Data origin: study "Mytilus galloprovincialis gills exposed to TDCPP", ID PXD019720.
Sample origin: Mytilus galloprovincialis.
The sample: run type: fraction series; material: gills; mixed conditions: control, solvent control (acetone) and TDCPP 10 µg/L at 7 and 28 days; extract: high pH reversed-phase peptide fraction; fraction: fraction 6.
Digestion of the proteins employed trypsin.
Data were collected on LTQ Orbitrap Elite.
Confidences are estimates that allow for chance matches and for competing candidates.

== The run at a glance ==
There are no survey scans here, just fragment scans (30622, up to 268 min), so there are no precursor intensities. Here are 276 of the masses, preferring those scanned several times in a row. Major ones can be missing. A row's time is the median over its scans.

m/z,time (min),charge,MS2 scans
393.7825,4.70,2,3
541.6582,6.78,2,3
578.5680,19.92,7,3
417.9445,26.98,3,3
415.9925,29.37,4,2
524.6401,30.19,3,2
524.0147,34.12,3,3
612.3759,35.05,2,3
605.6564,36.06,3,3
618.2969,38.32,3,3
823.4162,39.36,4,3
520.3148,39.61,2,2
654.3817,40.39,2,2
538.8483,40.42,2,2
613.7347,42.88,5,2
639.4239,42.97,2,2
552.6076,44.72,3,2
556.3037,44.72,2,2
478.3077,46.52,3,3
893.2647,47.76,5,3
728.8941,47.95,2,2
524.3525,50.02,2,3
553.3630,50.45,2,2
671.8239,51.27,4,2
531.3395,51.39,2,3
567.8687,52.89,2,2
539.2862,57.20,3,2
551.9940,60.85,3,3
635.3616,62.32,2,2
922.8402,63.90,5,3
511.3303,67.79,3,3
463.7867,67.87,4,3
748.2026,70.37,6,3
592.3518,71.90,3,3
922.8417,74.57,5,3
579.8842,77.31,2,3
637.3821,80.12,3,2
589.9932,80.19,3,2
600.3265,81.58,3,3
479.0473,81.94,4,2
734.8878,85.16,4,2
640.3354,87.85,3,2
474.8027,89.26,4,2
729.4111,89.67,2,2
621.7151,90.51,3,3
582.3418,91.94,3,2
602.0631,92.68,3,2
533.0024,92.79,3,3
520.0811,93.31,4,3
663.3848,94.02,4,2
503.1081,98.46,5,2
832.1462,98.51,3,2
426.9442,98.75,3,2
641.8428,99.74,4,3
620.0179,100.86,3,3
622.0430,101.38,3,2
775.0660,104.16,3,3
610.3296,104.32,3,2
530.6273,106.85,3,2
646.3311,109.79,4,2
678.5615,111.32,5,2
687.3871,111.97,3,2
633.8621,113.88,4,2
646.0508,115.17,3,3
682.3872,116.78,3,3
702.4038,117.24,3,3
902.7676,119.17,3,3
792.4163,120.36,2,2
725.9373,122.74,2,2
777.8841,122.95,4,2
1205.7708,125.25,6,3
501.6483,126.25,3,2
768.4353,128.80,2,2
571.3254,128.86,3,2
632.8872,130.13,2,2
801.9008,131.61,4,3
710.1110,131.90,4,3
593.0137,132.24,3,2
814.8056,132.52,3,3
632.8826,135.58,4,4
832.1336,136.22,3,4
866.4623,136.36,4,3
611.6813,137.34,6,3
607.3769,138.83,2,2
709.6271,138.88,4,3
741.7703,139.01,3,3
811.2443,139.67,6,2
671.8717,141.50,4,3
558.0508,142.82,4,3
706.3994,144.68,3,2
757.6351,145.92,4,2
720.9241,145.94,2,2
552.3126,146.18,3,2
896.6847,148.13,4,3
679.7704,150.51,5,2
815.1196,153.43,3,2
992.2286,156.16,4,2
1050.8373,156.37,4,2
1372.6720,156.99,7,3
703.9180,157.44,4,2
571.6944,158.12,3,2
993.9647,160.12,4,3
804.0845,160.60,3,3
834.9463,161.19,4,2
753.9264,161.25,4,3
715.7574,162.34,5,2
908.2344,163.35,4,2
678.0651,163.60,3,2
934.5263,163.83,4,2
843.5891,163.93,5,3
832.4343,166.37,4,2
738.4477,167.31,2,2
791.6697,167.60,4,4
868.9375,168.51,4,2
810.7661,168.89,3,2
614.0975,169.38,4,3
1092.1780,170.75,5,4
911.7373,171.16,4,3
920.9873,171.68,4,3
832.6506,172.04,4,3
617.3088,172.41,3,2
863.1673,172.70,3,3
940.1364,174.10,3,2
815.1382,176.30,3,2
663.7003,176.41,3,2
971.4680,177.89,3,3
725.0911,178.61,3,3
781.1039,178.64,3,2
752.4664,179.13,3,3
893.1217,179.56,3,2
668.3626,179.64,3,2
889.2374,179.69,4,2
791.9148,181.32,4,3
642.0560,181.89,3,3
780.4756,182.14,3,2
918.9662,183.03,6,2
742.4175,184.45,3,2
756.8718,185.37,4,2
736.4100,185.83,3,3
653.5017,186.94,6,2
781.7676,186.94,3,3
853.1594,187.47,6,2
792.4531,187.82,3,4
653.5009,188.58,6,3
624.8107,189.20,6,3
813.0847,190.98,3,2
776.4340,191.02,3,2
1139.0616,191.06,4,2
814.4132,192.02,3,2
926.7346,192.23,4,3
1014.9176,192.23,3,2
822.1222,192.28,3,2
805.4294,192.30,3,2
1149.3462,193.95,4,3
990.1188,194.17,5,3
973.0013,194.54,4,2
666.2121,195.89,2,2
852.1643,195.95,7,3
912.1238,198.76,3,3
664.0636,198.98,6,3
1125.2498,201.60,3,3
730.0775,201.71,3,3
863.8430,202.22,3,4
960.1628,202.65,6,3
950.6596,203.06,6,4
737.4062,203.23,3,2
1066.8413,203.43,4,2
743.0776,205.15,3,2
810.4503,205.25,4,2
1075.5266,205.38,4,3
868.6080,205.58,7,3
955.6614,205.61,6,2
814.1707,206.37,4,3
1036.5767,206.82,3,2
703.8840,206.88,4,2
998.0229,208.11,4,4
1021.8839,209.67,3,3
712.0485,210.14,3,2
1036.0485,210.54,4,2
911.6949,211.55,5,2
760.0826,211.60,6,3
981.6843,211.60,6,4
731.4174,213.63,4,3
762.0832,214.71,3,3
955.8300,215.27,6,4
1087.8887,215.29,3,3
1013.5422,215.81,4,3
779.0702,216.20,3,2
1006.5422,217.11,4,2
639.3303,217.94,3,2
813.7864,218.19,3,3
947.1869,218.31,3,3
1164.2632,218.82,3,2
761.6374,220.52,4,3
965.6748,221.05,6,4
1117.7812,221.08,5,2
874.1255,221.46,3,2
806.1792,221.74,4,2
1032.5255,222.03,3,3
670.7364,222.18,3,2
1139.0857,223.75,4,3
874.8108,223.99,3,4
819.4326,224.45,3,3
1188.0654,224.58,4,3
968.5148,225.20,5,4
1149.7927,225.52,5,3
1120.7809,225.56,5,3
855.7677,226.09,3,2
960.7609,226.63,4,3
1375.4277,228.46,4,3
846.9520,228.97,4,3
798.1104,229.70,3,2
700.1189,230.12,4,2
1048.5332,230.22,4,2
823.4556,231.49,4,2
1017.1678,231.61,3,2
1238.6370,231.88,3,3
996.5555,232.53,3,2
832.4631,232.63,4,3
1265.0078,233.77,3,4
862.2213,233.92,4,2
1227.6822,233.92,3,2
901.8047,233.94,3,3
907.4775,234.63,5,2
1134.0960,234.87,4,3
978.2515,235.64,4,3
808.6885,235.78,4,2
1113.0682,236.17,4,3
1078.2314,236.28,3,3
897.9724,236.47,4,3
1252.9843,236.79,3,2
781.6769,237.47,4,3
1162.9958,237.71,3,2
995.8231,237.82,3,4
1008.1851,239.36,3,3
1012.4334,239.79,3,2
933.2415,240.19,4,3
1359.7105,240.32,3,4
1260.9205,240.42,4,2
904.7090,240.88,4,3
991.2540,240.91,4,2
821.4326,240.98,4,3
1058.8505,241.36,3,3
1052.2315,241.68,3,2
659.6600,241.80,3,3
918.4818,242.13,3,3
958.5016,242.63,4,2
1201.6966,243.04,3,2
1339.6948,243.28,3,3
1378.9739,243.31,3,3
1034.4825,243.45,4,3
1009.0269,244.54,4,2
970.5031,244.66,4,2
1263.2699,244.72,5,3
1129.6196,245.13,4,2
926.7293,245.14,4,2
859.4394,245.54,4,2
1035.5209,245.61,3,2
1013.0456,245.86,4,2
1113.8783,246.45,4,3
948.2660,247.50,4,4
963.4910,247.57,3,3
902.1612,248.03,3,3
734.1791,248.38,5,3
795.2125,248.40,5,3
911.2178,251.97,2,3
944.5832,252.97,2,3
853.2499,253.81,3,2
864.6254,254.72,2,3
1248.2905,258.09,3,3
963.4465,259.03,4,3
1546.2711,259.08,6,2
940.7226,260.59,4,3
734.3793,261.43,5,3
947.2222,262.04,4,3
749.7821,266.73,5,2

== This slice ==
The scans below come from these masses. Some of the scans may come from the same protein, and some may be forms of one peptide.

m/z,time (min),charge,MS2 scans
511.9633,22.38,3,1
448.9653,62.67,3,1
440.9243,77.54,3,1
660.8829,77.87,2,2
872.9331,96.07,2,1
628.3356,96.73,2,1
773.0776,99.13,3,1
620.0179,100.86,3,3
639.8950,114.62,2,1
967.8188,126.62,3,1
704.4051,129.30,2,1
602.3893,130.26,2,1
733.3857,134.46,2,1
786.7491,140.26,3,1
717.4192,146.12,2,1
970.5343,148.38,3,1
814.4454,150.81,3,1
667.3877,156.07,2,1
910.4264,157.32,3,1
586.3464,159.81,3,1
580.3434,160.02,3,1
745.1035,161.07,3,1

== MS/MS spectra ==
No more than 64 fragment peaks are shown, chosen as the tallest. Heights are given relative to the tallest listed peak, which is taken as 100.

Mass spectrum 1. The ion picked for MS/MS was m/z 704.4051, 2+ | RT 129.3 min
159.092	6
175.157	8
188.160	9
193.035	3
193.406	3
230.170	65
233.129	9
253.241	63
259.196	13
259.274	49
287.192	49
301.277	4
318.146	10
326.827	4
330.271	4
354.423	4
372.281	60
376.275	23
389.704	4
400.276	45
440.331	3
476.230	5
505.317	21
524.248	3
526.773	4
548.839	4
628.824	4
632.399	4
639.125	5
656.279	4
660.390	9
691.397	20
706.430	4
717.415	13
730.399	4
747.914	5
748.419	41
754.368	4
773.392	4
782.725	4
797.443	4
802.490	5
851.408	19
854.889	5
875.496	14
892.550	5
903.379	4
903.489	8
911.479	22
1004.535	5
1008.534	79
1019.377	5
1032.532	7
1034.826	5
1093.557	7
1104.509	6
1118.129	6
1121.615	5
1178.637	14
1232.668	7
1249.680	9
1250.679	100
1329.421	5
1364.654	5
Fragment matches: 376.28 [y(1)]; 505.32 [y(2)]; 691.40 [y(3)]; 748.42 [y(4)]; 911.48 [y(5)]; 1008.53 [y(6)]; 1121.62 [y(7)]; 287.19 [b(1)]; 400.28 [b(2)]; 660.39 [b(4)]; 717.42 [b(5)]; 903.49 [b(6)]; 1032.53 [b(7)]; 730.40 [y(4)-H2O]; 259.20 [a(1)]; 372.28 [a(2)]; 632.40 [a(4)]; 875.50 [a(6)]; 1004.54 [a(7)]; 318.15 [int. PYG]; 159.09 [immonium W]; 230.17 [cleaved tag]
Leading candidate: [TMT6plex]-GLPYGWEK[TMT6plex] [99%]
From: Vitelline coat lysin M7 (Q0H9P8)

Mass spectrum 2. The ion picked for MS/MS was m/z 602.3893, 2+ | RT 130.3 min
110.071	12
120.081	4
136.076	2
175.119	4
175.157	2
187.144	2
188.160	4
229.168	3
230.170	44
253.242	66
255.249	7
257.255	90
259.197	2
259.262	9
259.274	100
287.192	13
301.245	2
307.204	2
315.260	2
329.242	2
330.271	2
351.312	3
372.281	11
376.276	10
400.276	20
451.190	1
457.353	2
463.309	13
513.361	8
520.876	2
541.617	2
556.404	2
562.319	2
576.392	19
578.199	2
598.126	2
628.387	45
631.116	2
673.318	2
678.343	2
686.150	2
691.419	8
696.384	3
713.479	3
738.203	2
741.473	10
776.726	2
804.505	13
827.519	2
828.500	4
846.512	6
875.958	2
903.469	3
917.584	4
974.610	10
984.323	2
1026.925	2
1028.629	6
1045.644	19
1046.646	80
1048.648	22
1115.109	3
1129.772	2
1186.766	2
Fragment matches: 376.28 [y(1)]; 463.31 [y(2)]; 576.39 [y(3)]; 691.42 [y(4)]; 804.51 [y(5)]; 917.58 [y(6)]; 287.19 [b(1)]; 400.28 [b(2)]; 513.36 [b(3)]; 628.39 [b(4)]; 741.47 [b(5)]; 828.50 [b(6)]; 259.20 [a(1)]; 372.28 [a(2)]; 713.48 [a(5)]; 230.17 [cleaved tag]
Leading candidate: [TMT6plex]-GILDLSK[TMT6plex] [50%] or [TMT6plex]-GILDISK[TMT6plex] [50%]
From: Dystonin (MGAL_10B065686, A0A8B6GZS7)

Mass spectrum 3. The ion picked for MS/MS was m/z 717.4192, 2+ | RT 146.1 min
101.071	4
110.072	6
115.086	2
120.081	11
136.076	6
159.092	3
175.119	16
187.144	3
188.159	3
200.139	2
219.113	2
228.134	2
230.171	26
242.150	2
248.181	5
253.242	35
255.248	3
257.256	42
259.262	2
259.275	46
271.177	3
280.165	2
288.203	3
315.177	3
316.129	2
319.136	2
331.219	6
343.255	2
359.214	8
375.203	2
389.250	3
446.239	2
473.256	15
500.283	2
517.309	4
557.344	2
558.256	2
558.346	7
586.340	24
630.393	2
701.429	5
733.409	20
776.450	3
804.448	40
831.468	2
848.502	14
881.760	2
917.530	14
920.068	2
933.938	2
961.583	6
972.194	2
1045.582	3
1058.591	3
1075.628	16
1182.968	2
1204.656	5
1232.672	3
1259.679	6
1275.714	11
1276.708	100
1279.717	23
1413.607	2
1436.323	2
Fragment matches: 175.12 [y(1)]; 288.20 [y(2)]; 389.25 [y(3)]; 517.31 [y(4)]; 630.39 [y(5)]; 701.43 [y(6)]; 848.50 [y(7)]; 961.58 [y(8)]; 1075.63 [y(9)]; 359.21 [b(1)]; 473.26 [b(2)]; 586.34 [b(3)]; 733.41 [b(4)]; 804.45 [b(5)]; 917.53 [b(6)]; 1045.58 [b(7)]; 271.18 [y(2)-NH3]; 500.28 [y(4)-NH3]; 831.47 [y(7)-NH3]; 1058.59 [y(9)-NH3]; 331.22 [a(1)]; 558.35 [a(3)]; 776.45 [a(5)]; 375.20 [int. NIF]; 446.24 [int. NIFA]; 101.07 [immonium Q]; 120.08 [immonium F]; 230.17 [cleaved tag]
Leading candidate: [TMT6plex]-ENIFAIQTLR [99%]
From: Epsin (MGAL_10B004410, A0A8B6GBV6)

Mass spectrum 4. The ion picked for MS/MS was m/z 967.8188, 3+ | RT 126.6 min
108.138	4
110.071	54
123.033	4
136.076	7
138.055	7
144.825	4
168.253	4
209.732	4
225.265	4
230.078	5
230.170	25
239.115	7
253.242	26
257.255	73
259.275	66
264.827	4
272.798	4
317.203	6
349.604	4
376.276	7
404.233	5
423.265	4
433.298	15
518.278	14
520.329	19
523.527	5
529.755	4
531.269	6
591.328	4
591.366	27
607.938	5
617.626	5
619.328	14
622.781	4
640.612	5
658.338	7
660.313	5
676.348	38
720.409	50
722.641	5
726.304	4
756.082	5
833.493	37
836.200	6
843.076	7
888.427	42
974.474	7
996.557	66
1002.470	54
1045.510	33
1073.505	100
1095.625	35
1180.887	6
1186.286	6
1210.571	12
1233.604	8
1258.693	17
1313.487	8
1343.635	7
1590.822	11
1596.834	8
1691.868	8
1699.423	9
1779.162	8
Fragment matches: 376.28 [y(1)]; 433.30 [y(2)]; 520.33 [y(3)]; 591.37 [y(4)]; 720.41 [y(5)]; 833.49 [y(6)]; 996.56 [y(7)]; 1095.63 [y(8)]; 1258.69 [y(9)]; 1590.82 [y(12)]; 1691.87 [y(13)]; 317.20 [b(1)]; 404.23 [b(2)]; 518.28 [b(3)]; 619.33 [b(4)]; 676.35 [b(5)]; 888.43 [b(7)]; 1002.47 [b(8)]; 1073.51 [b(9)]; 1210.57 [b(10)]; 658.34 [b(5)-H2O]; 591.33 [a(4)]; 974.47 [a(8)]; 1045.51 [a(9)]; 230.08 [int. DN]; 239.12 [int. HT]; 110.07 [immonium H]; 136.08 [immonium Y]; 230.17 [cleaved tag]
Leading candidate: [TMT6plex]-SSNTGPDNAHTGFQYVYIEASGK[TMT6plex] [99%]
From: Uncharacterized protein (MGAL_10B032120, A0A8B6CYA5)

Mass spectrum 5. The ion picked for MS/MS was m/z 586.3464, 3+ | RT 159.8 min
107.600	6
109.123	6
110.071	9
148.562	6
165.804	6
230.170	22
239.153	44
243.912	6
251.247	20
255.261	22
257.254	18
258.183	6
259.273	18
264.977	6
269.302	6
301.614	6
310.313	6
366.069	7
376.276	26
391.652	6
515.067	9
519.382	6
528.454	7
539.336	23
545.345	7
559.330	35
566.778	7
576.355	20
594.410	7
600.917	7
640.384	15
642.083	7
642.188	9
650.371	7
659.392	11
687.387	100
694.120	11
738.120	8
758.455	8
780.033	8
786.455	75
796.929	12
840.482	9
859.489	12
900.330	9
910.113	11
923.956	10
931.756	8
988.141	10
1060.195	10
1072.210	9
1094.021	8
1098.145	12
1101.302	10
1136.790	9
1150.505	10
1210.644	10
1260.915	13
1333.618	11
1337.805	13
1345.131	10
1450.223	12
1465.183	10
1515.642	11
Fragment matches: 376.28 [y(1)]; 539.34 [y(2)]; 640.38 [y(3)]; 559.33 [b(3)]; 687.39 [b(4)]; 786.46 [b(5)]; 840.48 [y(5)-H2O]; 659.39 [a(4)]; 758.46 [a(5)]; 230.17 [cleaved tag]
Leading candidate: [TMT6plex]-VTEQVLAFTYK[TMT6plex] [99%]
From: Fructose-bisphosphate aldolase (MGAL_10B028849, A0A8B6BVI8)

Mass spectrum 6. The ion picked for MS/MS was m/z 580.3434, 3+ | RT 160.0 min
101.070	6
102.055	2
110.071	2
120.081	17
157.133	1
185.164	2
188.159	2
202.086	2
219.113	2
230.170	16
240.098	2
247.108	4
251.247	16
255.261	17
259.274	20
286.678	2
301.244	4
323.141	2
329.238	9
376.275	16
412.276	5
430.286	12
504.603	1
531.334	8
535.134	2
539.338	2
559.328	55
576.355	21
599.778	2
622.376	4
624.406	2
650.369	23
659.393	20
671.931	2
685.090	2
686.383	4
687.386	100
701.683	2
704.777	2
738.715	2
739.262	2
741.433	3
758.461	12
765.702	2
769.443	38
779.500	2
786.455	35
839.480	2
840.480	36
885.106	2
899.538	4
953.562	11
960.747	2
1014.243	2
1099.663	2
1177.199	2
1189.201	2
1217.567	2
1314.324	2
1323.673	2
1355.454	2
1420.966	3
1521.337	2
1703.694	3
Against scan 5, the neutral mass is about 18.01 Da lighter. Shared peaks include scan 5's b(3), b(4), b(5), y(1) and y(2). Shifted by that mass: scan 5's y(3) to 622.38.
Fragment matches: 376.28 [y(1)]; 539.34 [y(2)]; 622.38 [y(3)]; 769.44 [y(4)]; 840.48 [y(5)]; 953.56 [y(6)]; 329.24 [b(1)]; 430.29 [b(2)]; 559.33 [b(3)]; 687.39 [b(4)]; 786.46 [b(5)]; 899.54 [b(6)]; 412.28 [b(2)-H2O]; 301.24 [a(1)]; 531.33 [a(3)]; 659.39 [a(4)]; 758.46 [a(5)]; 219.11 [int. AF]; 247.11 [int. T[Dehydrated]Y]; 101.07 [immonium Q]; 102.06 [immonium E]; 120.08 [immonium F]; 230.17 [cleaved tag]
Leading candidate: [TMT6plex]-VTEQVLAFT[Dehydrated]YK[TMT6plex] [90%]
From: Fructose-bisphosphate aldolase (MGAL_10B028849, A0A8B6BVI8)

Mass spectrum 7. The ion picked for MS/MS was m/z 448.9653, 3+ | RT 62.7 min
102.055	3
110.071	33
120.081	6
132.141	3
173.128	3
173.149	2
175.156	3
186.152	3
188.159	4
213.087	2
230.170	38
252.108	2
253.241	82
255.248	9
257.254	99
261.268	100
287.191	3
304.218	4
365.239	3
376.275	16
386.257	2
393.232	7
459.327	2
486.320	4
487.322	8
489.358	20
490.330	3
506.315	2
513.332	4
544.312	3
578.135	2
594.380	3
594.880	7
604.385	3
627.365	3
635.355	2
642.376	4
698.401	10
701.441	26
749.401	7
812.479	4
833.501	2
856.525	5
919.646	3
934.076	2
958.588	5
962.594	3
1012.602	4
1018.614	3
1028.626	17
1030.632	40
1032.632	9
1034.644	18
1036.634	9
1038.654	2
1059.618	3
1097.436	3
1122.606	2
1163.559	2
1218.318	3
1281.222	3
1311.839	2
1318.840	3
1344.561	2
Fragment matches: no ion series assigned
Leading candidate: unassigned

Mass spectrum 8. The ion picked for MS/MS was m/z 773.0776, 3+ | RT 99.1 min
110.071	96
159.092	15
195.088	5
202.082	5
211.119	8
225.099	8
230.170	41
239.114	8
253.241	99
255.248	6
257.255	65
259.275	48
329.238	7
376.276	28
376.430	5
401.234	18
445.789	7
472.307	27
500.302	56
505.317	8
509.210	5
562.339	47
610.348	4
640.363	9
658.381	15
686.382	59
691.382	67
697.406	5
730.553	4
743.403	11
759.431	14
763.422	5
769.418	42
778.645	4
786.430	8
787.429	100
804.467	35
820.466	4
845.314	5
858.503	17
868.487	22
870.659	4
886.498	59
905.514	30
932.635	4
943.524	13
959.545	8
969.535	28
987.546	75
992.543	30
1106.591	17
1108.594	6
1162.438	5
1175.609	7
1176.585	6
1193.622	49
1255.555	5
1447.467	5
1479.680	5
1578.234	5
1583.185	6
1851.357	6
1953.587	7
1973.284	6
Fragment matches: 376.28 [y(1)]; 505.32 [y(2)]; 562.34 [y(3)]; 691.38 [y(4)]; 804.47 [y(5)]; 905.51 [y(6)]; 992.54 [y(7)]; 1106.59 [y(8)]; 1193.62 [y(9)]; 401.23 [b(2)]; 500.30 [b(3)]; 686.38 [b(4)]; 787.43 [b(5)]; 886.50 [b(6)]; 987.55 [b(7)]; 1175.61 [y(9)-H2O]; 1176.59 [y(9)-NH3]; 769.42 [b(5)-H2O]; 868.49 [b(6)-H2O]; 969.54 [b(7)-H2O]; 472.31 [a(3)]; 759.43 [a(5)]; 858.50 [a(6)]; 959.55 [a(7)]; 202.08 [int. SN]; 211.12 [int. TH-CO]; 225.10 [int. HS]; 239.11 [int. TH]; 110.07 [immonium H]; 159.09 [immonium W]; 230.17 [cleaved tag]
Leading candidate: [TMT6plex]-GNVWTVTHSNSTIEGEK[TMT6plex] [99%]
From: Cytosolic fatty-acid binding proteins domain-containing protein (MGAL_10B073314, A0A8B6HHV6)

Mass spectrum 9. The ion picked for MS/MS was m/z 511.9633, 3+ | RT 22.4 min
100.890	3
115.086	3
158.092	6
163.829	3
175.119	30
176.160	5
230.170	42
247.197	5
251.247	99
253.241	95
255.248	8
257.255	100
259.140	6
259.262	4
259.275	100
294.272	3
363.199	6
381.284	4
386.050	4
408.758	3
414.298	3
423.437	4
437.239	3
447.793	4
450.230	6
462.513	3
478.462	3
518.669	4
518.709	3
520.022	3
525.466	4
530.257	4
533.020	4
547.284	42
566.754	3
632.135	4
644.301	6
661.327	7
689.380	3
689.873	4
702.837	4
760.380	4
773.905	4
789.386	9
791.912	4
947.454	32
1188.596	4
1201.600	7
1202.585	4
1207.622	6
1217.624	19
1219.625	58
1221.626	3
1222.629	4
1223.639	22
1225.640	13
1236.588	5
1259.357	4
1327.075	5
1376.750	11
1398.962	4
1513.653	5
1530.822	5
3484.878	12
Fragment matches: 175.12 [y(1)]; 363.20 [y(3)]; 450.23 [y(4)]; 547.28 [y(5)]; 661.33 [y(6)]; 789.39 [y(7)]; 947.45 [y(9)]; 158.09 [y(1)-NH3]; 259.14 [y(2)-NH3]; 530.26 [y(5)-NH3]; 644.30 [y(6)-NH3]; 230.17 [cleaved tag]
Leading candidate: [TMT6plex]-K[TMT6plex]GTQNPSSTR [99%]
From: RRM domain-containing protein (MGAL_10B020971, A0A8B6BZT7)

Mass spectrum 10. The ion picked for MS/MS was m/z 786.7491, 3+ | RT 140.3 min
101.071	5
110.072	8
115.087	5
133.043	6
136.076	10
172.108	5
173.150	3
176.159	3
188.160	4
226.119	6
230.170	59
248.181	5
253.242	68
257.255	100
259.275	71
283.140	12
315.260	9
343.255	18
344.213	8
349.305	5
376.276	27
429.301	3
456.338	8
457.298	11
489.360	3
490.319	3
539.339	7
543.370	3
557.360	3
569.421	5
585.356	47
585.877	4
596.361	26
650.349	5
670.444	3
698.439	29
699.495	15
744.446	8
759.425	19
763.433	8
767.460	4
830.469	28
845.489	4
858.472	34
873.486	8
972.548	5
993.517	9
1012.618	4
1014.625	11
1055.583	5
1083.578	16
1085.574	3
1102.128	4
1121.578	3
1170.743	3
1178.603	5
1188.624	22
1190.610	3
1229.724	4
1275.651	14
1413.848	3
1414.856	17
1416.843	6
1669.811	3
Fragment matches: 376.28 [y(1)]; 539.34 [y(2)]; 596.36 [y(3)]; 759.43 [y(4)]; 830.47 [y(5)]; 993.52 [y(6)]; 1121.58 [y(7)]; 1178.60 [y(8)]; 1275.65 [y(9)]; 344.21 [b(1)]; 457.30 [b(2)]; 585.36 [b(3)]; 698.44 [b(4)]; 858.47 [b(5)]; 1083.58 [b(7)]; 429.30 [a(2)]; 557.36 [a(3)]; 670.44 [a(4)]; 1055.58 [a(7)]; 283.14 [int. QPG]; 101.07 [immonium Q]; 133.04 [immonium C(cam)]; 136.08 [immonium Y]; 230.17 [cleaved tag]
Leading candidate: [TMT6plex]-NLQLC[Carbamidomethyl]PQPGQYAYGYK[TMT6plex] [99%]
From: Vitelline membrane outer layer 1-like protein (MGAL_10B064031, A0A8B6E1P9)
Looks chimeric with: [TMT6plex]-ILSSNEPLLK[TMT6plex]/2 at m/z 786.49, with 456.34 [b(2)]; 489.36 [y(2)]; 543.37 [b(3)]; 699.50 [y(4)]; 744.45 [b(5)]; 873.49 [b(6)]; 1229.72 [y(9)]

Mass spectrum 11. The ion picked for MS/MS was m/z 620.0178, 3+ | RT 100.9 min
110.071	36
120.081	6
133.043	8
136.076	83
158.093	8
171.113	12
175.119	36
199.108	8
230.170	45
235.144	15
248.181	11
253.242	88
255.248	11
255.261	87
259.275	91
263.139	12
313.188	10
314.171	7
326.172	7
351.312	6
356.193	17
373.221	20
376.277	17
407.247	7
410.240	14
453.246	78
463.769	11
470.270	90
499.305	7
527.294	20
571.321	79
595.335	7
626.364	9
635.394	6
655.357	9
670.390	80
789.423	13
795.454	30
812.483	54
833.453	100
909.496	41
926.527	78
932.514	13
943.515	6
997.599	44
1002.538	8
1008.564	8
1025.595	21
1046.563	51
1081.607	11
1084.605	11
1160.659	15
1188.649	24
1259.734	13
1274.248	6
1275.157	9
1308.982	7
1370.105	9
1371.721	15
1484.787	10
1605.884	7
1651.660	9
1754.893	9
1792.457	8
Fragment matches: 175.12 [y(1)]; 373.22 [y(3)]; 470.27 [y(4)]; 571.32 [y(5)]; 670.39 [y(6)]; 833.45 [y(7)]; 932.51 [y(8)]; 1046.56 [y(9)]; 1371.72 [y(12)]; 812.48 [b(5)]; 926.53 [b(6)]; 463.77 [b(6)^2]; 1025.60 [b(7)]; 1188.65 [b(8)]; 158.09 [y(1)-NH3]; 356.19 [y(3)-NH3]; 453.25 [y(4)-NH3]; 795.45 [b(5)-NH3]; 909.50 [b(6)-NH3]; 1008.56 [b(7)-NH3]; 997.60 [a(7)]; 1160.66 [a(8)]; 171.11 [int. TP-CO]; 199.11 [int. TP]; 235.14 [int. VY-CO]; 263.14 [int. VY]; 326.17 [int. PLD]; 136.08 [immonium Y]; 230.17 [cleaved tag]
Leading candidate: [TMT6plex]-RTPLDNVYVTPPTR [99%]
From: Echinoderm microtubule-associated protein-like 1/2 (MGAL_10B062815, A0A8B6GX62)

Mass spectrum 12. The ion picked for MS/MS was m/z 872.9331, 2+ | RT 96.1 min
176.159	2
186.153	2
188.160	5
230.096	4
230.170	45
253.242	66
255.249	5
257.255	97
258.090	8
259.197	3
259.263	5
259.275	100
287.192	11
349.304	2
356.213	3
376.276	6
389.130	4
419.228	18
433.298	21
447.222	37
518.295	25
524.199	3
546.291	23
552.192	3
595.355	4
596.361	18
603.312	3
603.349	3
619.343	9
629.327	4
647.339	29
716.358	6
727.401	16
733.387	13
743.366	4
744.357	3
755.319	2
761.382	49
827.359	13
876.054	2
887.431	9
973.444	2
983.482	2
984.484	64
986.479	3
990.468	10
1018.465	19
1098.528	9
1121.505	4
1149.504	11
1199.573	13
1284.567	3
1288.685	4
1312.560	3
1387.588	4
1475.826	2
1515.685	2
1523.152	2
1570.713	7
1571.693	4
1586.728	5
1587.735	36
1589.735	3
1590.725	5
Fragment matches: 376.28 [y(1)]; 433.30 [y(2)]; 596.36 [y(3)]; 727.40 [y(4)]; 887.43 [y(5)]; 984.48 [y(6)]; 1098.53 [y(7)]; 1199.57 [y(8)]; 287.19 [b(1)]; 447.22 [b(2)]; 546.29 [b(3)]; 647.34 [b(4)]; 761.38 [b(5)]; 1018.47 [b(7)]; 1149.50 [b(8)]; 1312.56 [b(9)]; 629.33 [b(4)-H2O]; 743.37 [b(5)-H2O]; 744.36 [b(5)-NH3]; 259.20 [a(1)]; 419.23 [a(2)]; 518.30 [a(3)]; 619.34 [a(4)]; 733.39 [a(5)]; 990.47 [a(7)]; 1121.51 [a(8)]; 1284.57 [a(9)]; 230.10 [int. PC[Carbamidomethyl]-CO]; 258.09 [int. PC[Carbamidomethyl]]; 389.13 [int. PC[Carbamidomethyl]M]; 552.19 [int. PC[Carbamidomethyl]MY]; 230.17 [cleaved tag]
Leading candidate: [TMT6plex]-GC[Carbamidomethyl]VTNPC[Carbamidomethyl]MYGK[TMT6plex] [99%]
From: Uncharacterized protein (MGAL_10B032120, A0A8B6CYA5)

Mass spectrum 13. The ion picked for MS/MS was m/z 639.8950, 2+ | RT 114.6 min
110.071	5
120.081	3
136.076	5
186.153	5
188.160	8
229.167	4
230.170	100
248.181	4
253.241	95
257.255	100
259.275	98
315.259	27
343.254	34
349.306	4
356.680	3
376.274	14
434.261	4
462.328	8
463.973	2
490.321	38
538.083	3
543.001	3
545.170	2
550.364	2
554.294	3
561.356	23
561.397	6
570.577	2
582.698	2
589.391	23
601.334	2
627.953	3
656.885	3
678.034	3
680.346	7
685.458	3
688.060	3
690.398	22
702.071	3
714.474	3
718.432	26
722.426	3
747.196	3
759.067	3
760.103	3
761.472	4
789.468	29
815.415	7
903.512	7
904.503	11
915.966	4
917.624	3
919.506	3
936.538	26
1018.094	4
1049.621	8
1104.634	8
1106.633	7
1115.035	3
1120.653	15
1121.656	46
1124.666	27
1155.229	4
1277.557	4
Fragment matches: 376.27 [y(1)]; 561.36 [y(3)]; 690.40 [y(4)]; 936.54 [y(6)]; 343.25 [b(1)]; 490.32 [b(2)]; 589.39 [b(3)]; 718.43 [b(4)]; 789.47 [b(5)]; 903.51 [b(6)]; 919.51 [y(6)-NH3]; 315.26 [a(1)]; 462.33 [a(2)]; 561.40 [a(3)]; 761.47 [a(5)]; 120.08 [immonium F]; 230.17 [cleaved tag]
Leading candidate: [TMT6plex]-LFVEANK[TMT6plex] [98%]
From: Uncharacterized protein (MGAL_10B032120, A0A8B6CYA5)

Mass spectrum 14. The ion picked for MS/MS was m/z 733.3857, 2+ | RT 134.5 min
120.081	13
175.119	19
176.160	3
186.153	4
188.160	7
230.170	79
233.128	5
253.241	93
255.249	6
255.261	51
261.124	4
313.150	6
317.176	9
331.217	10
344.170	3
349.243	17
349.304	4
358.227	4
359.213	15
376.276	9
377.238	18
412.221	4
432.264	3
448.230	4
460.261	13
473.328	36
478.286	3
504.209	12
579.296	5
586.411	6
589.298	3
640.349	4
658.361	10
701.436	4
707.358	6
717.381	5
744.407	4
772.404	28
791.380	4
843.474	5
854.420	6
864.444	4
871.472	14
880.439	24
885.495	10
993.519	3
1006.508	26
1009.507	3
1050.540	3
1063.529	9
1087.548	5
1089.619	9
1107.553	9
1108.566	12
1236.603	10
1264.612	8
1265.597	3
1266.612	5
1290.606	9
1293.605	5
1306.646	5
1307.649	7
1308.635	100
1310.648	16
Fragment matches: 175.12 [y(1)]; 448.23 [y(3)]; 1006.51 [y(8)]; 1107.55 [y(9)]; 359.21 [b(1)]; 460.26 [b(2)]; 658.36 [b(4)]; 772.40 [b(5)]; 871.47 [b(6)]; 344.17 [y(2)-NH3]; 791.38 [y(6)-NH3]; 640.35 [b(4)-H2O]; 331.22 [a(1)]; 432.26 [a(2)]; 744.41 [a(5)]; 843.47 [a(6)]; 313.15 [int. PTN]; 412.22 [int. PTNV]; 120.08 [immonium F]; 230.17 [cleaved tag]; 1108.57 [y(9) iso1]
Leading candidate: [TMT6plex]-ETPTNVFSWR [75%]

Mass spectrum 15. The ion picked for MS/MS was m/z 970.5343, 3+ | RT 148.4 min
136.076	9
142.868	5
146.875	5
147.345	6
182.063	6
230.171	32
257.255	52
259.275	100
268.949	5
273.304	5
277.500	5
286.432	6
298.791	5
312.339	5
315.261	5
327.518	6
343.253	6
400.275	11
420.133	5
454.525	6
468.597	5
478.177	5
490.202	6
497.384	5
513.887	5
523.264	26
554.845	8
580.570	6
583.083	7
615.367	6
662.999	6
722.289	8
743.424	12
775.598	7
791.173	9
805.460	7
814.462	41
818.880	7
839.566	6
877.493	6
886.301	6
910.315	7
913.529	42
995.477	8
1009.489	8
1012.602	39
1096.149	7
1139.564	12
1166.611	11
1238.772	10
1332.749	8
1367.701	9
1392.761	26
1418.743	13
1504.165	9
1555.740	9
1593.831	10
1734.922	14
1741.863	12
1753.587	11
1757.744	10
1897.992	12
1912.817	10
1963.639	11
Fragment matches: 523.26 [y(4)]; 1166.61 [y(8)]; 1734.92 [y(13)]; 1897.99 [y(14)]; 343.25 [b(1)]; 400.28 [b(2)]; 615.37 [b(4)]; 743.42 [b(5)]; 814.46 [b(6)]; 913.53 [b(7)]; 1012.60 [b(8)]; 1418.74 [b(11)]; 315.26 [a(1)]; 136.08 [immonium Y]; 230.17 [cleaved tag]
Leading candidate: [TMT6plex]-LGTNQAVVYNEVLLNK[TMT6plex]GDAYNR [99%]
From: Putative C1q domain containing protein MgC1q15 (MgC1q15, F0V452)

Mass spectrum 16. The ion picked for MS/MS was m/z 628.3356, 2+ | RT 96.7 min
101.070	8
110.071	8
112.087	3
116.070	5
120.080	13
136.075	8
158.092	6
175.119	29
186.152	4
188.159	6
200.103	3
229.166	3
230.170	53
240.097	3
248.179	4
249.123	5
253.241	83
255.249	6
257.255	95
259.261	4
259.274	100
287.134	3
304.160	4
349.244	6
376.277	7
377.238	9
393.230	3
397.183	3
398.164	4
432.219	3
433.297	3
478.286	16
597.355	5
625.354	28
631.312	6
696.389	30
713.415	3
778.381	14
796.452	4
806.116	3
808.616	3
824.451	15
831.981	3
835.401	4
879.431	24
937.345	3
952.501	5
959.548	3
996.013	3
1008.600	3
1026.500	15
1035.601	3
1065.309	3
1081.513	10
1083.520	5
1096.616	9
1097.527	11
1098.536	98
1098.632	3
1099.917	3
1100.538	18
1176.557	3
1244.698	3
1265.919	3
Fragment matches: 175.12 [y(1)]; 304.16 [y(2)]; 432.22 [y(3)]; 631.31 [y(5)]; 778.38 [y(6)]; 879.43 [y(7)]; 377.24 [b(1)]; 478.29 [b(2)]; 625.35 [b(3)]; 696.39 [b(4)]; 824.45 [b(5)]; 952.50 [b(6)]; 158.09 [y(1)-NH3]; 287.13 [y(2)-NH3]; 349.24 [a(1)]; 597.36 [a(3)]; 796.45 [a(5)]; 101.07 [immonium Q]; 112.09 [immonium R-NH3]; 120.08 [immonium F]; 230.17 [cleaved tag]
Leading candidate: [TMT6plex]-FTFAQQER [99%]
From: Dystonin (MGAL_10B065686, A0A8B6GZS7)

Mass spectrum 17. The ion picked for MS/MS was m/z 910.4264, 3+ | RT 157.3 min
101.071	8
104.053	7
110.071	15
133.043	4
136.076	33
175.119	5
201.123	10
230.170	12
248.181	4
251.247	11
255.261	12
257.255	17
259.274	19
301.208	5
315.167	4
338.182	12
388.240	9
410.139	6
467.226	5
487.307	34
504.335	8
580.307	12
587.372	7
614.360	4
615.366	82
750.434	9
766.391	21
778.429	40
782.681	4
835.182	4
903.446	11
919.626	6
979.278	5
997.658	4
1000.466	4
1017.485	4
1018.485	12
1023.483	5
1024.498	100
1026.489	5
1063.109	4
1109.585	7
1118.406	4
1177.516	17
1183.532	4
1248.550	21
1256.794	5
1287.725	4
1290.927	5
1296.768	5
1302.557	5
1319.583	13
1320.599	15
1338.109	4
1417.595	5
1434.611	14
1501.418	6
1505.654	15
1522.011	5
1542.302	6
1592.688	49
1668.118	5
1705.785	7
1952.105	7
Fragment matches: 175.12 [y(1)]; 338.18 [y(2)]; 467.23 [y(3)]; 580.31 [y(4)]; 766.39 [y(5)]; 903.45 [y(6)]; 1017.49 [y(7)]; 1177.52 [y(8)]; 1248.55 [y(9)]; 1319.58 [y(10)]; 1434.61 [y(11)]; 1505.65 [y(12)]; 1592.69 [y(13)]; 1705.79 [y(14)]; 301.21 [b(1)]; 388.24 [b(2)]; 487.31 [b(3)]; 615.37 [b(4)]; 778.43 [b(5)]; 1024.50 [b(7)]; 1000.47 [y(7)-NH3]; 1302.56 [y(10)-NH3]; 1417.60 [y(11)-NH3]; 587.37 [a(4)]; 750.43 [a(5)]; 201.12 [int. IS]; 315.17 [int. SVQ]; 410.14 [int. YMD]; 101.07 [immonium Q]; 104.05 [immonium M]; 110.07 [immonium H]; 133.04 [immonium C(cam)]; 136.08 [immonium Y]; 230.17 [cleaved tag]
Leading candidate: [TMT6plex]-ASVQYMDISADAAC[Carbamidomethyl]NHWLEYR [99%]
From: Uncharacterized protein (MGAL_10B032120, A0A8B6CYA5)

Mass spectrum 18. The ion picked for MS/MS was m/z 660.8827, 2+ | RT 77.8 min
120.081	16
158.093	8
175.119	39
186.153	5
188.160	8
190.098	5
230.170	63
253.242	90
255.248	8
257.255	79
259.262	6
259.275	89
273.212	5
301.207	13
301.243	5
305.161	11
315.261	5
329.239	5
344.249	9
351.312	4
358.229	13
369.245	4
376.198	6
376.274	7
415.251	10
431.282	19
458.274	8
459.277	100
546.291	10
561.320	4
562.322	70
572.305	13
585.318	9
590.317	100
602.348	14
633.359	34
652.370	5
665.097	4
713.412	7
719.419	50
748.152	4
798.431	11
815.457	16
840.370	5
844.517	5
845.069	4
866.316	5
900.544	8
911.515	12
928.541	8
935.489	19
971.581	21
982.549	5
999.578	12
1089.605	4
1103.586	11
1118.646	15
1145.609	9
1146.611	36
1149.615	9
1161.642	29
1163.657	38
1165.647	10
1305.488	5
Fragment matches: 175.12 [y(1)]; 719.42 [y(7)]; 935.49 [y(9)]; 602.35 [b(3)]; 815.46 [b(6)]; 928.54 [b(7)]; 999.58 [b(8)]; 158.09 [y(1)-NH3]; 305.16 [y(2)-NH3]; 376.20 [y(3)-NH3]; 585.32 [b(3)-NH3]; 798.43 [b(6)-NH3]; 911.52 [b(7)-NH3]; 982.55 [b(8)-NH3]; 900.54 [a(7)]; 971.58 [a(8)]; 652.37 [precursor-NH3^2]; 120.08 [immonium F]; 230.17 [cleaved tag]
Leading candidate: [TMT6plex]-RTDGVGLAFR [99%]
From: EF-hand domain-containing protein (MGAL_10B047810, A0A8B6FSS3)

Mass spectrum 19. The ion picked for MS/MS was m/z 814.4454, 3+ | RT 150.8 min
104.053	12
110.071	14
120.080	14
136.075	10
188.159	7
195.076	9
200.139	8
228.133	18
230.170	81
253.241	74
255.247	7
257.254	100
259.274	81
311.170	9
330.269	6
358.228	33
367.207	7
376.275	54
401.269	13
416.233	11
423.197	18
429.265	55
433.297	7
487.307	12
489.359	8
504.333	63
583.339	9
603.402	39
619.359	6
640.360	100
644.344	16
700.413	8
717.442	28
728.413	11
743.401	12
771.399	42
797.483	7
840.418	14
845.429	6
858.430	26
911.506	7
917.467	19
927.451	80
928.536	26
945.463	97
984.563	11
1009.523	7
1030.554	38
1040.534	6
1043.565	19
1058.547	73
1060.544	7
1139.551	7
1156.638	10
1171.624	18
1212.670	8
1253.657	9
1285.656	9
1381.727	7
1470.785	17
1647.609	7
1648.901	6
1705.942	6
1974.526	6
Fragment matches: 376.28 [y(1)]; 504.33 [y(2)]; 603.40 [y(3)]; 717.44 [y(4)]; 928.54 [y(6)]; 1043.57 [y(7)]; 1156.64 [y(8)]; 358.23 [b(1)]; 429.27 [b(2)]; 583.34 [b(4)]; 640.36 [b(5)]; 771.40 [b(6)]; 858.43 [b(7)]; 945.46 [b(8)]; 1058.55 [b(9)]; 1171.62 [b(10)]; 487.31 [y(2)-NH3]; 700.41 [y(4)-NH3]; 911.51 [y(6)-NH3]; 1253.66 [y(9)-NH3]; 840.42 [b(7)-H2O]; 927.45 [b(8)-H2O]; 1040.53 [b(9)-H2O]; 1381.73 [b(12)-NH3]; 401.27 [a(2)]; 743.40 [a(6)]; 917.47 [a(8)]; 1030.55 [a(9)]; 200.14 [int. IN-CO]; 228.13 [int. IN]; 311.17 [int. PNV]; 104.05 [immonium M]; 230.17 [cleaved tag]
Leading candidate: [TMT6plex]-QAPGGMSSLINLDNPNVQK[TMT6plex] [99%]
From: RRM domain-containing protein (MGAL_10B020971, A0A8B6BZT7)

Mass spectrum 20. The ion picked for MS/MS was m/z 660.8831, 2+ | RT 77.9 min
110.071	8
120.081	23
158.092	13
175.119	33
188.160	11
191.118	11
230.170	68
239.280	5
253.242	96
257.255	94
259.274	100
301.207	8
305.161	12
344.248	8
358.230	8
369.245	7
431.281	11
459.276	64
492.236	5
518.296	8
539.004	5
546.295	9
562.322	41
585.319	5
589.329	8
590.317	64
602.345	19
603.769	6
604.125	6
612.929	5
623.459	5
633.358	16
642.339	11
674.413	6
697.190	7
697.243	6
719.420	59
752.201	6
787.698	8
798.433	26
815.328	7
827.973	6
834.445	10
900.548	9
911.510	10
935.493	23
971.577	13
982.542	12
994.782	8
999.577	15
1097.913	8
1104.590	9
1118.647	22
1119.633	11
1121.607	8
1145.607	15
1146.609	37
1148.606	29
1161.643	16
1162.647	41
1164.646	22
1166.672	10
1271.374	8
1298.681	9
Same precursor as scan 18 and at about the same time. Recurring here: that scan's b(3), b(8), y(1), y(7) and y(9).
Fragment matches: 175.12 [y(1)]; 719.42 [y(7)]; 834.45 [y(8)]; 935.49 [y(9)]; 602.35 [b(3)]; 999.58 [b(8)]; 158.09 [y(1)-NH3]; 305.16 [y(2)-NH3]; 585.32 [b(3)-NH3]; 642.34 [b(4)-NH3]; 798.43 [b(6)-NH3]; 911.51 [b(7)-NH3]; 982.54 [b(8)-NH3]; 971.58 [a(8)]; 120.08 [immonium F]; 230.17 [cleaved tag]
Leading candidate: [TMT6plex]-RTDGVGLAFR [99%]
From: EF-hand domain-containing protein (MGAL_10B047810, A0A8B6FSS3)

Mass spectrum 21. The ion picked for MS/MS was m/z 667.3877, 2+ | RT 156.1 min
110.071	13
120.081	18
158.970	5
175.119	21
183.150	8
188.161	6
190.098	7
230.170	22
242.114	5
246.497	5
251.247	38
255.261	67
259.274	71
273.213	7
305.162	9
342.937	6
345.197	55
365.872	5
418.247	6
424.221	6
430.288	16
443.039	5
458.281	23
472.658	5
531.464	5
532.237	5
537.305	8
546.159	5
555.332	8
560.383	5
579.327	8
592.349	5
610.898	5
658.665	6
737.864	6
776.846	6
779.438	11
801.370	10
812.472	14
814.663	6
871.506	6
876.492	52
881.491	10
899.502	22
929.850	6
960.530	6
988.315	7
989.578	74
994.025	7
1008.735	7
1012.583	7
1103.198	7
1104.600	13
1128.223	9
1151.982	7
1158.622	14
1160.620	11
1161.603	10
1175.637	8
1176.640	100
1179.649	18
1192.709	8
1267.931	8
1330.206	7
Fragment matches: 175.12 [y(1)]; 579.33 [y(5)]; 779.44 [y(7)]; 876.49 [y(8)]; 989.58 [y(9)]; 345.20 [b(1)]; 458.28 [b(2)]; 555.33 [b(3)]; 812.47 [b(6)]; 899.50 [b(7)]; 1012.58 [b(8)]; 305.16 [y(2)-NH3]; 418.25 [y(3)-NH3]; 881.49 [b(7)-H2O]; 430.29 [a(2)]; 871.51 [a(7)]; 120.08 [immonium F]; 230.17 [cleaved tag]
Leading candidate: [TMT6plex]-DLPLSGSLFR [99%]
From: Regucalcin (MGAL_10B065529, A0A8B6FUY4)

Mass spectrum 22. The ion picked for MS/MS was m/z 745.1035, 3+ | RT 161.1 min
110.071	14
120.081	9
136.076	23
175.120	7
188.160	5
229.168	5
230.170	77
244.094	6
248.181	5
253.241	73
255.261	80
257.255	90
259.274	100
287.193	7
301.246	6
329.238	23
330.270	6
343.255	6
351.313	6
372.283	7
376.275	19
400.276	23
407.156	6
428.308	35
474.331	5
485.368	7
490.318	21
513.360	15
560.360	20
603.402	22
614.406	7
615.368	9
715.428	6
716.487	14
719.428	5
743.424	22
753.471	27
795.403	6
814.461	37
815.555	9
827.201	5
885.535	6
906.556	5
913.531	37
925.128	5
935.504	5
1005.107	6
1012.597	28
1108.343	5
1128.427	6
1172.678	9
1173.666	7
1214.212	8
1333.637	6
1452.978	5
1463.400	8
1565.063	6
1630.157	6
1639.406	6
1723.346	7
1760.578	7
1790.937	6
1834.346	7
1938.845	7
Against scan 15, the neutral mass is about 676.29 Da lighter. Recurring here: scan 15's b(1), b(2), b(4), b(5), b(6), b(7) and b(8). Moved by the same mass: scan 15's y(8) to 490.32 (y(2) here).
Fragment matches: 376.28 [y(1)]; 490.32 [y(2)]; 603.40 [y(3)]; 716.49 [y(4)]; 815.56 [y(5)]; 343.26 [b(1)]; 400.28 [b(2)]; 615.37 [b(4)]; 743.42 [b(5)]; 814.46 [b(6)]; 913.53 [b(7)]; 1012.60 [b(8)]; 372.28 [a(2)]; 715.43 [a(5)]; 885.54 [a(7)]; 407.16 [int. YNE]; 136.08 [immonium Y]; 230.17 [cleaved tag]
Leading candidate: [TMT6plex]-LGTNQAVVYNEVLLNK[TMT6plex] [99%]
From: Putative C1q domain containing protein MgC1q15 (MgC1q15, F0V452)

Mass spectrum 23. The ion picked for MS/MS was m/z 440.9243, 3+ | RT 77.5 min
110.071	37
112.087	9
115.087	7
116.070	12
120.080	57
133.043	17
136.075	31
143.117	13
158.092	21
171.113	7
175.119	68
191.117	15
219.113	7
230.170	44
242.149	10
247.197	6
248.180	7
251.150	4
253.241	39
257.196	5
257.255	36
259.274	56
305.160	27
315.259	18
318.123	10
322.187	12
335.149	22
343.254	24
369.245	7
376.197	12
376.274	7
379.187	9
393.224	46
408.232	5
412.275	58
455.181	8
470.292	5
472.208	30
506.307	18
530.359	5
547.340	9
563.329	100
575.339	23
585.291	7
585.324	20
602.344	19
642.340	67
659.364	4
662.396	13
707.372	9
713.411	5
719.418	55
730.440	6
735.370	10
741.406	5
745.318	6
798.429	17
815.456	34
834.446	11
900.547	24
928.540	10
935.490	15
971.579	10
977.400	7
The same neutral mass as scan 18, in a different charge state and at about the same time. Shared peaks include scan 18's b(3), b(6), b(7), y(1), y(7) and y(9).
Fragment matches: 175.12 [y(1)]; 322.19 [y(2)]; 393.22 [y(3)]; 506.31 [y(4)]; 563.33 [y(5)]; 662.40 [y(6)]; 719.42 [y(7)]; 834.45 [y(8)]; 935.49 [y(9)]; 602.34 [b(3)]; 659.36 [b(4)]; 815.46 [b(6)]; 408.23 [b(6)^2]; 928.54 [b(7)]; 158.09 [y(1)-NH3]; 305.16 [y(2)-NH3]; 376.20 [y(3)-NH3]; 470.29 [b(2)-NH3]; 585.32 [b(3)-NH3]; 642.34 [b(4)-NH3]; 741.41 [b(5)-NH3]; 798.43 [b(6)-NH3]; 900.55 [a(7)]; 143.12 [int. GL-CO]; 171.11 [int. GL]; 191.12 [int. AF-CO]; 219.11 [int. AF]; 242.15 [int. GLA]; 112.09 [immonium R-NH3]; 120.08 [immonium F]; 230.17 [cleaved tag]
Leading candidate: [TMT6plex]-RTDGVGLAFR [99%]
From: EF-hand domain-containing protein (MGAL_10B047810, A0A8B6FSS3)

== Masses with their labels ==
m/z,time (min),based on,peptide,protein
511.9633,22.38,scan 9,[TMT6plex]-K[TMT6plex]GTQNPSSTR,RRM domain-containing protein (A0A8B6BZT7)
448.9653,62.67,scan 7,unknown,-
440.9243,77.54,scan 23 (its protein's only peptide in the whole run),[TMT6plex]-RTDGVGLAFR,EF-hand domain-containing protein (A0A8B6FSS3) (rests on one peptide)
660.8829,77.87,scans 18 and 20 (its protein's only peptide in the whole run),[TMT6plex]-RTDGVGLAFR,EF-hand domain-containing protein (A0A8B6FSS3) (rests on one peptide)
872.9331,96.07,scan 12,[TMT6plex]-GC[Carbamidomethyl]VTNPC[Carbamidomethyl]MYGK[TMT6plex],Uncharacterized protein (A0A8B6CYA5)
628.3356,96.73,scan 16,[TMT6plex]-FTFAQQER,Dystonin (A0A8B6GZS7)
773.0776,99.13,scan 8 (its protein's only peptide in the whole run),[TMT6plex]-GNVWTVTHSNSTIEGEK[TMT6plex],Cytosolic fatty-acid binding proteins domain-containing protein (A0A8B6HHV6) (rests on one peptide)
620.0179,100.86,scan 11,[TMT6plex]-RTPLDNVYVTPPTR,Echinoderm microtubule-associated protein-like 1/2 (A0A8B6GX62)
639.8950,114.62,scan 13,[TMT6plex]-LFVEANK[TMT6plex],Uncharacterized protein (A0A8B6CYA5)
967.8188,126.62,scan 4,[TMT6plex]-SSNTGPDNAHTGFQYVYIEASGK[TMT6plex],Uncharacterized protein (A0A8B6CYA5)
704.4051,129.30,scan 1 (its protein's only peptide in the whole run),[TMT6plex]-GLPYGWEK[TMT6plex],Vitelline coat lysin M7 (Q0H9P8) (rests on one peptide)
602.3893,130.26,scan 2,[TMT6plex]-GILDLSK[TMT6plex] (I or L uncertain),Dystonin (A0A8B6GZS7)
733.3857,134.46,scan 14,[TMT6plex]-ETPTNVFSWR (uncertain),-
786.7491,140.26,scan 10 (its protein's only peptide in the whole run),[TMT6plex]-NLQLC[Carbamidomethyl]PQPGQYAYGYK[TMT6plex],Vitelline membrane outer layer 1-like protein (A0A8B6E1P9) (rests on one peptide)
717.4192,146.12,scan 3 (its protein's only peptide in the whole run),[TMT6plex]-ENIFAIQTLR,Epsin (A0A8B6GBV6) (rests on one peptide)
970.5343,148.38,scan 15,[TMT6plex]-LGTNQAVVYNEVLLNK[TMT6plex]GDAYNR,MgC1q15
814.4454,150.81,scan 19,[TMT6plex]-QAPGGMSSLINLDNPNVQK[TMT6plex],RRM domain-containing protein (A0A8B6BZT7)
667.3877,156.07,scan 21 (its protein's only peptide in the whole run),[TMT6plex]-DLPLSGSLFR,Regucalcin (A0A8B6FUY4) (rests on one peptide)
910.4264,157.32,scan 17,[TMT6plex]-ASVQYMDISADAAC[Carbamidomethyl]NHWLEYR,Uncharacterized protein (A0A8B6CYA5)
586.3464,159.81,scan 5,[TMT6plex]-VTEQVLAFTYK[TMT6plex],Fructose-bisphosphate aldolase (A0A8B6BVI8)
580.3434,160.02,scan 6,[TMT6plex]-VTEQVLAFT[Dehydrated]YK[TMT6plex],Fructose-bisphosphate aldolase (A0A8B6BVI8)
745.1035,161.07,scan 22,[TMT6plex]-LGTNQAVVYNEVLLNK[TMT6plex],MgC1q15

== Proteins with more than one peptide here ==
- Scans 2 and 16: 2 peptides of Dystonin (MGAL_10B065686, A0A8B6GZS7). These scans cover residues 262-269 and 2016-2022 of its 4918 residues.
- Scans 4, 12, 13 and 17: 4 peptides of Uncharacterized protein (MGAL_10B032120, A0A8B6CYA5). These scans cover residues 84-104, 166-176, 239-261 and 499-505 of its 856 residues.
- Scans 9 and 19: 2 peptides of RRM domain-containing protein (MGAL_10B020971, A0A8B6BZT7). These scans cover residues 205-214 and 595-613 of its 705 residues.
- Scans 15 and 22: 2 peptides of Putative C1q domain containing protein MgC1q15 (MgC1q15, F0V452). These scans cover residues 61-82 of its 181 residues.